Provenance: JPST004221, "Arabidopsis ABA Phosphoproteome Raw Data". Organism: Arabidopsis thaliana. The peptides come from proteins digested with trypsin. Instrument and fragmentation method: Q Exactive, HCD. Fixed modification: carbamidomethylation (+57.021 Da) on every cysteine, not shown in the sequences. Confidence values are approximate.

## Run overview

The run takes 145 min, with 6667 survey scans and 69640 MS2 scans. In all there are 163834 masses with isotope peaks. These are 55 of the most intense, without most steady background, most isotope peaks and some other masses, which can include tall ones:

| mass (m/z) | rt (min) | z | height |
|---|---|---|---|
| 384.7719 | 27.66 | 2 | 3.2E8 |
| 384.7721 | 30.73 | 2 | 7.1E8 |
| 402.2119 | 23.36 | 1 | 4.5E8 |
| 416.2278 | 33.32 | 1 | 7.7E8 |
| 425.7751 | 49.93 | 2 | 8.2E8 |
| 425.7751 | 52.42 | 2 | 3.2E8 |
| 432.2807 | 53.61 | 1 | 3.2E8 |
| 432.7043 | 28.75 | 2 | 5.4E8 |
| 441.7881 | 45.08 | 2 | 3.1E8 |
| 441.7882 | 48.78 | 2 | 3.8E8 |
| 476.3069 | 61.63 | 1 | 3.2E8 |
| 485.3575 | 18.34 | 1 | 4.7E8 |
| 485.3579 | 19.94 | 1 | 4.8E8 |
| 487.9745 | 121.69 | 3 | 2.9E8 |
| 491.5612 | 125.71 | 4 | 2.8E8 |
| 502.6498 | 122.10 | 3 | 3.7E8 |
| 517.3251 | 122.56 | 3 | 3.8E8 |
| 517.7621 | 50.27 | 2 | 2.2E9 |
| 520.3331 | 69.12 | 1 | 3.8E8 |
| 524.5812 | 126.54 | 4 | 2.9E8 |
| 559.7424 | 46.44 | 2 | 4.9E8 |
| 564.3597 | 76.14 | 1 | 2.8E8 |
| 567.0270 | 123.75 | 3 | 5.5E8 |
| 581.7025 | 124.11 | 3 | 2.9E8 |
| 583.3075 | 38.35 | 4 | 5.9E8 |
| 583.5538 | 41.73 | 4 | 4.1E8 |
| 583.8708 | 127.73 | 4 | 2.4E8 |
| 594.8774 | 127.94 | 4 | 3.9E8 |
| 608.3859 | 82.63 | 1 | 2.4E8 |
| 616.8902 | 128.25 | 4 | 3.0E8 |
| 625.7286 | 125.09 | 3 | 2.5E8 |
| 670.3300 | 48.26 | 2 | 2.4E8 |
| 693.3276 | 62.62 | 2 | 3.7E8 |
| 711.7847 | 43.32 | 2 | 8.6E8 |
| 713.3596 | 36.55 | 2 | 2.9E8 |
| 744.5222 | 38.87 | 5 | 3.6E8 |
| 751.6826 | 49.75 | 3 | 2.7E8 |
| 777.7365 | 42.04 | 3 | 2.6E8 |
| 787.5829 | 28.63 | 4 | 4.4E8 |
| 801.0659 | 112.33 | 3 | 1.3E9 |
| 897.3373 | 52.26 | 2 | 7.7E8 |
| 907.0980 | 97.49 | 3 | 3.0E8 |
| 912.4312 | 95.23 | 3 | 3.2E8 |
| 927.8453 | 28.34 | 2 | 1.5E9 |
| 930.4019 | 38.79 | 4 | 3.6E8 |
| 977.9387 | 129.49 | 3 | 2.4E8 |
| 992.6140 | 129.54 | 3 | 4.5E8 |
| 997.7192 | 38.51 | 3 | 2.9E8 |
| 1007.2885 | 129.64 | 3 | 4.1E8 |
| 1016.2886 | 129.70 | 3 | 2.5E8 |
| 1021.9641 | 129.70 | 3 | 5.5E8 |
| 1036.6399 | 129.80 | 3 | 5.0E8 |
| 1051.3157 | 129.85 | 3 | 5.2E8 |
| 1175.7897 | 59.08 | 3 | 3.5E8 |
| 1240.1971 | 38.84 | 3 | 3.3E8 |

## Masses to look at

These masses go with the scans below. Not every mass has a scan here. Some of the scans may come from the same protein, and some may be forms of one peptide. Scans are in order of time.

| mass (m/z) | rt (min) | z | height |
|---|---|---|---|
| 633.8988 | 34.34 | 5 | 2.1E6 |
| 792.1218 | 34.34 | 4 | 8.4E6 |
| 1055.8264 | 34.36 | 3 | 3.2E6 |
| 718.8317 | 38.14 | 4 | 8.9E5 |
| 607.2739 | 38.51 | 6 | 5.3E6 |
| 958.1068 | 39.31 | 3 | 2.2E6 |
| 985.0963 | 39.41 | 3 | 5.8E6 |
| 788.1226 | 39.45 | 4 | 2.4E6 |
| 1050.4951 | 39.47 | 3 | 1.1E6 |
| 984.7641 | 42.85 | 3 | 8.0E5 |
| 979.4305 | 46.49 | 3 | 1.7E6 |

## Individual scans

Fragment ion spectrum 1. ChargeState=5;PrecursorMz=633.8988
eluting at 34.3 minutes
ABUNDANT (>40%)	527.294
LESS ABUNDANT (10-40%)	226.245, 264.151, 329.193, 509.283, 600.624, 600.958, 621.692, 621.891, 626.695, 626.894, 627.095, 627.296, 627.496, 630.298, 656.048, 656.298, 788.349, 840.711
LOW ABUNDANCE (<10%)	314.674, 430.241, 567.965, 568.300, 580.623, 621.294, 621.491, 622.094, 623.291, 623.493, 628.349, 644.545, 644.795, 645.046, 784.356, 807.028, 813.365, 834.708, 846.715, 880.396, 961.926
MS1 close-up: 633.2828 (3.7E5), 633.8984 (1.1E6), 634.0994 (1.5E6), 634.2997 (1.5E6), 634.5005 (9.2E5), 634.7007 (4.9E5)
Fragment annotation:
527.294  y5
264.151  y5^2
329.193  y3
630.298  b10^2
509.283  y5-H2O
788.349  b13^2
430.241  y4
961.926  b16^2
314.674  y6^2
880.396  b23^3
621.294  b10-H2O^2
846.715  b22^3
Shortlist:
* HRKS(ph)QVQESVSNDTM(ox)VKPDSSTTPTPGR | 0.50
* HRKSQVQES(ph)VSNDTM(ox)VKPDSSTTPTPGR | 0.30
The fragments leave the site open.
Source protein: Phototropin-2 (PHOT2, P93025)

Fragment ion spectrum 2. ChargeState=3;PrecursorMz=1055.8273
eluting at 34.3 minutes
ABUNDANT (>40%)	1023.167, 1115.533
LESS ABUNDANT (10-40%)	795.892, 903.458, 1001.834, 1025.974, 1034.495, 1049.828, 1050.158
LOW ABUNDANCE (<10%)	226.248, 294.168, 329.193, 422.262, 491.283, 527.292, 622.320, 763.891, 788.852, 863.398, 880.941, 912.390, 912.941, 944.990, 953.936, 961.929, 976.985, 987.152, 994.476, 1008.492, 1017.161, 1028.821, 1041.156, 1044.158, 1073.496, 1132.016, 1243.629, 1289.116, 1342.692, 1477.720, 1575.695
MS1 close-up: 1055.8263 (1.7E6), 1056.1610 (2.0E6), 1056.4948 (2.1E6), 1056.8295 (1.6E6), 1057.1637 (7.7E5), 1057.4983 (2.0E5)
Fragment annotation:
1023.167  prec-H3PO4^3
1115.533  y11
1034.495  prec-CH4SO^3
1050.158  prec-NH3^3
1049.828  prec-H2O^3
903.458  y9
1025.974  b17^2
795.892  y15^2
1243.629  y12
976.985  b17-H3PO4^2
422.262  b3
527.292  y5
622.320  y12^2
1575.695  b13
329.193  y3
294.168  b2
1132.016  b19^2
1073.496  b8
1342.692  y13
953.936  y18^2
994.476  y19-H2O^2
961.929  b16^2
491.283  b4-H3PO4
912.390  b15^2
1289.116  y24^2
1477.720  b13-H3PO4
863.398  b15-H3PO4^2
912.941  b16-H3PO4^2
763.891  y15-CH4SO^2
Shortlist:
* HRKS(ph)QVQESVSNDTM(ox)VKPDSSTTPTPGR | 0.80
* HRKSQVQESVS(ph)NDTM(ox)VKPDSSTTPTPGR | 0.05
The fragments leave the site open.
Source protein: Phototropin-2 (PHOT2, P93025)

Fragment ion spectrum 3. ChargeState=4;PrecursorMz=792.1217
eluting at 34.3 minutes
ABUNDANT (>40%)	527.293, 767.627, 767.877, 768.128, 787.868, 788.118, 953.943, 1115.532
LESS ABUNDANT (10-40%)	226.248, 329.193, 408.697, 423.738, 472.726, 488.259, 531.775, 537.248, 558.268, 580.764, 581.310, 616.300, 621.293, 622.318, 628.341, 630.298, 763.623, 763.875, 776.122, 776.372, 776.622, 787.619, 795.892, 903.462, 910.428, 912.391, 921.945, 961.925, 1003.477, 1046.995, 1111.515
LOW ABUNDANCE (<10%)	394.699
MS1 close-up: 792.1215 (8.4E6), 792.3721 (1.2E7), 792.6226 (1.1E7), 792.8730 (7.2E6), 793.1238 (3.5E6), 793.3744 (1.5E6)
Fragment annotation:
1115.532  y11
767.877  prec-H3PO4^4 iso1
768.128  prec-H3PO4^4 iso2
953.943  y18^2
788.118  prec-NH3^4 iso1
767.627  prec-H3PO4^4
787.868  prec-NH3^4
527.293  y5
776.622  prec-CH4SO^4 iso2
776.372  prec-CH4SO^4 iso1
630.298  b10^2
472.726  b7^2
537.248  b8^2
776.122  prec-CH4SO^4
1046.995  y20^2
787.619  prec-H2O^4
580.764  b9^2
1111.515  y21^2
621.293  b10-H2O^2
408.697  b6^2
795.892  y15^2
961.925  b16^2
910.428  y17^2
488.259  b8-H3PO4^2
581.310  b10-H3PO4^2
921.945  y18-CH4SO^2
1003.477  y19^2
531.775  b9-H3PO4^2
423.738  b7-H3PO4^2
558.268  y11^2
912.391  b15^2
622.318  y12^2
628.341  y6
329.193  y3
Shortlist:
* HRKS(ph)QVQESVSNDTM(ox)VKPDSSTTPTPGR | 0.99
Source protein: Phototropin-2 (PHOT2, P93025)

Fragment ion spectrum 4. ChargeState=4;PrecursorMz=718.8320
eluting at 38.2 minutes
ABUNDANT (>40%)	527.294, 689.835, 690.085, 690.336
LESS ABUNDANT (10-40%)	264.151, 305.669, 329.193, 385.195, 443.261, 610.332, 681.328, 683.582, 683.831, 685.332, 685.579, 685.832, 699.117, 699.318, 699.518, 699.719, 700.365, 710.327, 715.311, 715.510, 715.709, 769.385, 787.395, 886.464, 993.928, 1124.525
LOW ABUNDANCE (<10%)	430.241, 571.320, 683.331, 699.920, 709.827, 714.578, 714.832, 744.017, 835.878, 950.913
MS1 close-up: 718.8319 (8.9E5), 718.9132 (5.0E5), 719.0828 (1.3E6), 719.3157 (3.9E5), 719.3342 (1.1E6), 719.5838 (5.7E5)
Fragment annotation:
527.294  y5
264.151  y5^2
329.193  y3
993.928  y18^2
886.464  b8
305.669  y6-H3PO4^2
787.395  b7
769.385  b7-H2O
610.332  y6-H3PO4
385.195  b7-H2O^2
700.365  b6
443.261  b4
1124.525  b21-H3PO4^2
835.878  y15^2
714.578  prec-NH3^4
430.241  y4
714.832  prec-NH3^4 iso1
683.331  b6-NH3
571.320  b5
Shortlist:
* KSQVQESVSNDTM(ox)VKPDSSTT(ph)PTPGR | 0.80
Source protein: Phototropin-2 (PHOT2, P93025), if the peptide is right

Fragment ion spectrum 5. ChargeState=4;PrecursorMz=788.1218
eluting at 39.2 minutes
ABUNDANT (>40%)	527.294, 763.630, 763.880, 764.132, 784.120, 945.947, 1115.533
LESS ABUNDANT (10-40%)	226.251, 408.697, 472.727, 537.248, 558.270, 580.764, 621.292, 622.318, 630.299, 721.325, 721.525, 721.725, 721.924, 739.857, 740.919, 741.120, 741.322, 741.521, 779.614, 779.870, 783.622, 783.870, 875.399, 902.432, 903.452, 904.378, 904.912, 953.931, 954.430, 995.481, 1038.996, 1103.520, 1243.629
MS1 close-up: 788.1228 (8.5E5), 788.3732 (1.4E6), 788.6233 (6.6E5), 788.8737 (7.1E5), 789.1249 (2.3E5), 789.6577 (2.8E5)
Compared with scan 3, the neutral mass is about 16.00 Da lighter. Recurring here: scan 3's b7^2, b8^2, b9^2, b10^2, y5, y11, y11^2 and y12^2. Moved by the same mass, divided by the ion's charge: that scan's b16^2 to 953.931, y17^2 to 902.432, y18^2 to 945.947, y19^2 to 995.481, y20^2 to 1038.996.
Fragment annotation:
1115.533  y11
763.880  prec-H3PO4^4 iso1
945.947  y18^2
527.294  y5
764.132  prec-H3PO4^4 iso2
784.120  prec-NH3^4 iso1
763.630  prec-H3PO4^4
783.870  prec-NH3^4
954.430  b16^2 iso1
537.248  b8^2
630.299  b10^2
953.931  b16^2
903.452  y9
783.622  prec-H2O^4
622.318  y12^2
580.764  b9^2
1038.996  y20^2
558.270  y11^2
472.727  b7^2
1103.520  y21^2
408.697  b6^2
621.292  b10-H2O^2
1243.629  y12
902.432  y17^2
995.481  y19^2
Shortlist:
* HRKS(ph)QVQESVSNDTMVKPDSSTTPTPGR | 0.90
Source protein: Phototropin-2 (PHOT2, P93025)

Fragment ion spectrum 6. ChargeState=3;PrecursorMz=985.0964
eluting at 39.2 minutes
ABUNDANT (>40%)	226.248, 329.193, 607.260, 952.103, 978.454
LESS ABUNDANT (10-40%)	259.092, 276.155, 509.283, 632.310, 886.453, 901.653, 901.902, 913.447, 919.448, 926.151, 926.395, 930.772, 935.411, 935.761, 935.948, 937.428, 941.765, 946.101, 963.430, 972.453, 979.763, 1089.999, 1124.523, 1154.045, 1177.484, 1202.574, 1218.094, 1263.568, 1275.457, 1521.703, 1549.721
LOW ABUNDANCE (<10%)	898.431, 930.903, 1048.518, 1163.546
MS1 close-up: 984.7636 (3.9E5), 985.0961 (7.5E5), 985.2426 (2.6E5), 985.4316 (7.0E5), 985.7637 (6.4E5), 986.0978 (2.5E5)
Fragment annotation:
952.103  prec-H3PO4^3
329.193  y3
607.260  y5
509.283  y5-H3PO4
1124.523  b21-H3PO4^2
1275.457  y11
963.430  prec-CH4SO^3
1263.568  b23-H3PO4^2
1177.484  y11-H3PO4
1202.574  b11
1549.721  b14
886.453  b8
Shortlist:
* KSQVQESVSNDTM(ox)VKPDSSTT(ph)PT(ph)PGR isolated at M+1 | 0.30
* KSQVQESVSNDTM(ox)VKPDSS(ph)TTPT(ph)PGR isolated at M+1 | 0.15
* KSQVQESVSNDTM(ox)VKPDS(ph)STTPT(ph)PGR isolated at M+1 | 0.15
The fragments leave the site open.
Source protein: Phototropin-2 (PHOT2, P93025), if the peptide is right

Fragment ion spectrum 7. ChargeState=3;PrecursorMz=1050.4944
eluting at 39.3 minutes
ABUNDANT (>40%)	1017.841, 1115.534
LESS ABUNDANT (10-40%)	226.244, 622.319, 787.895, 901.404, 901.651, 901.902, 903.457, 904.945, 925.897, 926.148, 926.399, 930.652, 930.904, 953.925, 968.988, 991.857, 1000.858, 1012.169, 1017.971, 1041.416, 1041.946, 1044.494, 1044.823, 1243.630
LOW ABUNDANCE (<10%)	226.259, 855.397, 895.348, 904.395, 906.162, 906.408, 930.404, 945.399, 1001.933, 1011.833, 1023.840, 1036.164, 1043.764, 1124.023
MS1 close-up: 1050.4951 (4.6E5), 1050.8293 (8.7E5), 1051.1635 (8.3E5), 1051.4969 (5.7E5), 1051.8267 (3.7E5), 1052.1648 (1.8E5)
Fragment annotation:
1017.841  prec-H3PO4^3
1115.534  y11
1044.823  prec-NH3^3
1017.971  b17^2
1243.630  y12
1044.494  prec-H2O^3
968.988  b17-H3PO4^2
903.457  y9
953.925  b16^2
904.945  b16-H3PO4^2
622.319  y12^2
787.895  y15^2
855.397  b15-H3PO4^2
904.395  b15^2
1124.023  b19^2
Shortlist:
* HRKS(ph)QVQESVSNDTMVKPDSSTTPTPGR | 0.25
* HRKSQVQES(ph)VSNDTMVKPDSSTTPTPGR | 0.20
* HRKSQVQESVS(ph)NDTMVKPDSSTTPTPGR | 0.10
The fragments leave the site open.
Source protein: Phototropin-2 (PHOT2, P93025), if the peptide is right

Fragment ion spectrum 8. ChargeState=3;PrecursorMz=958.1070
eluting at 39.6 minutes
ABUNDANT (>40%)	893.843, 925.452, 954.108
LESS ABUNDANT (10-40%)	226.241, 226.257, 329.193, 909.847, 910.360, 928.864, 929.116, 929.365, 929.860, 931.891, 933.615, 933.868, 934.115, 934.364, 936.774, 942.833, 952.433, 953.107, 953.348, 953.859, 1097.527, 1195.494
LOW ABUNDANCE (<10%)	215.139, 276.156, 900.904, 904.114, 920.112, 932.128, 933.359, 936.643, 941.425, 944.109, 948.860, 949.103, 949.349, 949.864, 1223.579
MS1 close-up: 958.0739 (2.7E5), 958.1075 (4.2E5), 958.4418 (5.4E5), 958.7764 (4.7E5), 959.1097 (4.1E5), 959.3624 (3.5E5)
Fragment annotation:
925.452  prec-H3PO4^3
329.193  y3
952.433  prec-NH3^3
936.774  prec-CH4SO^3
1195.494  y11
1097.527  y11-H3PO4
1223.579  b23-H3PO4^2
941.425  y17-H2O^2
Shortlist:
* KSQVQESVSNDTM(ox)VKPDSSTTPT(ph)PGR | 0.20
* KSQVQESVSNDTM(ox)VKPDSSTT(ph)PTPGR | 0.15
* KSQVQESVSNDTM(ox)VKPDSS(ph)TTPTPGR | 0.10
* KSQVQESVSNDTM(ox)VKPDS(ph)STTPTPGR | 0.10
The fragments leave the site open.
Source protein: Phototropin-2 (PHOT2, P93025), if the peptide is right

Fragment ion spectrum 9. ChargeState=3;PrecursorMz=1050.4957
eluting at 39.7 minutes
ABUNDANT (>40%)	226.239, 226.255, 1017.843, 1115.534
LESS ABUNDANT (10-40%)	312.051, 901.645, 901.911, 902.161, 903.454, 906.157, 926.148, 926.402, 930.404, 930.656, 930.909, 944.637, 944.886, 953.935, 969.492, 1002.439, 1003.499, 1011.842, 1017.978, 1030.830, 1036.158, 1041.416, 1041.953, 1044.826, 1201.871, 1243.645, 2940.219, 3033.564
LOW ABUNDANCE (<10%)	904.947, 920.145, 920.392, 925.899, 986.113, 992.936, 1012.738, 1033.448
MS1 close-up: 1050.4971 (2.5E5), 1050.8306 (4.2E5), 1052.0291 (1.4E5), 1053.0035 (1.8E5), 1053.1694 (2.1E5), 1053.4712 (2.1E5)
Fragment annotation:
1017.843  prec-H3PO4^3
1115.534  y11
1044.826  prec-NH3^3
1017.978  b17^2
1243.645  y12
953.935  b16^2
903.454  y9
904.947  b16-H3PO4^2
Shortlist:
* HRKS(ph)QVQESVSNDTMVKPDSSTTPTPGR | 0.25
* HRKSQVQES(ph)VSNDTMVKPDSSTTPTPGR | 0.20
* HRKSQVQESVS(ph)NDTMVKPDSSTTPTPGR | 0.10
* HRKSQVQESVSNDT(ph)MVKPDSSTTPTPGR | 0.05
The fragments leave the site open.
Source protein: Phototropin-2 (PHOT2, P93025), if the peptide is right

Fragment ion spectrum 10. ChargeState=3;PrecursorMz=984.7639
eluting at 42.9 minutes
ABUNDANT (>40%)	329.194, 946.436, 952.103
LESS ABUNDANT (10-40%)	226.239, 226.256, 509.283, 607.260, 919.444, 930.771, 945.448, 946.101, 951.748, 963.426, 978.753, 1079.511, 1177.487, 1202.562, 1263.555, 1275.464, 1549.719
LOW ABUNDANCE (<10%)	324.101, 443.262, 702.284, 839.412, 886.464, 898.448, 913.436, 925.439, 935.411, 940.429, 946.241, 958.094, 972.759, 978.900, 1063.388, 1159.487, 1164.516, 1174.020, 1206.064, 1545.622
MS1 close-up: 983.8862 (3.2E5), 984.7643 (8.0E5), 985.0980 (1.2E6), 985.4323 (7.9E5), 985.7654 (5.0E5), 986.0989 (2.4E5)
Fragment annotation:
952.103  prec-H3PO4^3
329.194  y3
607.260  y5
1275.464  y11
978.753  prec-H2O^3
1177.487  y11-H3PO4
963.426  prec-CH4SO^3
509.283  y5-H3PO4
1263.555  b23-H3PO4^2
945.448  b17^2
1202.562  b11
1549.719  b14
886.464  b8
443.262  b4
839.412  b15^2
1063.388  y9
702.284  y12^2
1164.516  b21-H2O^2
Shortlist:
* KSQVQESVSNDTM(ox)VKPDSSTT(ph)PT(ph)PGR | 0.50
* KSQVQESVSNDTM(ox)VKPDS(ph)STTPT(ph)PGR | 0.15
* KSQVQESVSNDTM(ox)VKPDSS(ph)TTPT(ph)PGR | 0.15
* KSQVQESVSNDTM(ox)VKPDSST(ph)TPT(ph)PGR | 0.10
The fragments leave the site open.
Source protein: Phototropin-2 (PHOT2, P93025)

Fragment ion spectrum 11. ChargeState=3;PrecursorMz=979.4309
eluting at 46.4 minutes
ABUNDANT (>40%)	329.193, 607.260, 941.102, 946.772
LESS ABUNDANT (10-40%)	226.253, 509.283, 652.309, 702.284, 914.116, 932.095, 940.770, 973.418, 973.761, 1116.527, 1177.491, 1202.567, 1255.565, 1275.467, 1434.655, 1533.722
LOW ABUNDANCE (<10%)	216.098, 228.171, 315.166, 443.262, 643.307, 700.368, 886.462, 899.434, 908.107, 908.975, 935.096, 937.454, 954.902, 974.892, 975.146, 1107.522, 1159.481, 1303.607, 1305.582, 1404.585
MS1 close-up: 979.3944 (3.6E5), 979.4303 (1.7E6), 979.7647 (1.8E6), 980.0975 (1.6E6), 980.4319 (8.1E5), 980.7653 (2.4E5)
Fragment annotation:
946.772  prec-H3PO4^3
329.193  y3
607.260  y5
509.283  y5-H3PO4
1275.467  y11
1116.527  b21-H3PO4^2
973.761  prec-NH3^3
1177.491  y11-H3PO4
1533.722  b14
1255.565  b23-H3PO4^2
652.309  b12^2
1434.655  b13
973.418  prec-H2O^3
702.284  y12^2
1202.567  b11
1303.607  b12
937.454  b17^2
216.098  int SQ
886.462  b8
443.262  b4
228.171  int VK
700.368  b6
1305.582  y12-H3PO4
643.307  b12-H2O^2
1404.585  y25^2
315.166  int SQV
Shortlist:
* KSQVQESVSNDTMVKPDSSTT(ph)PT(ph)PGR | 0.45
* KSQVQESVSNDTMVKPDSS(ph)TTPT(ph)PGR | 0.20
* KSQVQESVSNDTMVKPDS(ph)STTPT(ph)PGR | 0.20
* KSQVQESVSNDTMVKPDSST(ph)TPT(ph)PGR | 0.05
The fragments leave the site open.
Source protein: Phototropin-2 (PHOT2, P93025)

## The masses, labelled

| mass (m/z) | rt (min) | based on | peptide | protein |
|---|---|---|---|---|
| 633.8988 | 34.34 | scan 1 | HRKS(ph)QVQESVSNDTM(ox)VKPDSSTTPTPGR (site uncertain) | PHOT2 |
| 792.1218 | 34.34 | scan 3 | HRKS(ph)QVQESVSNDTM(ox)VKPDSSTTPTPGR | PHOT2 |
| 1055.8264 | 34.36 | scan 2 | HRKS(ph)QVQESVSNDTM(ox)VKPDSSTTPTPGR (site uncertain) | PHOT2 |
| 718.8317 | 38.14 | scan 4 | KSQVQESVSNDTM(ox)VKPDSSTT(ph)PTPGR (uncertain) | PHOT2, if the peptide is right |
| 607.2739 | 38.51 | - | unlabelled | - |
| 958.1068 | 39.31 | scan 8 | KSQVQESVSNDTM(ox)VKPDSSTTPT(ph)PGR (only a guess) | PHOT2, if the peptide is right |
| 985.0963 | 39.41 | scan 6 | KSQVQESVSNDTM(ox)VKPDSSTT(ph)PT(ph)PGR isolated at M+1 (only a guess) | PHOT2, if the peptide is right |
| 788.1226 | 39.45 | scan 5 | HRKS(ph)QVQESVSNDTMVKPDSSTTPTPGR | PHOT2 |
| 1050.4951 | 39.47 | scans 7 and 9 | HRKS(ph)QVQESVSNDTMVKPDSSTTPTPGR (only a guess) | PHOT2, if the peptide is right |
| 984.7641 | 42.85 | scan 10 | KSQVQESVSNDTM(ox)VKPDSSTT(ph)PT(ph)PGR (site uncertain) | PHOT2 |
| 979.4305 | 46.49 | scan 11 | KSQVQESVSNDTMVKPDSSTT(ph)PT(ph)PGR (site uncertain) | PHOT2 |

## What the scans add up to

- Scans 1, 2, 3, 5, 10 and 11: 2 peptides of Phototropin-2 (PHOT2, P93025). These scans cover residues 281-308 of its 915 residues. Scans 4, 6, 7, 8 and 9 may belong here too.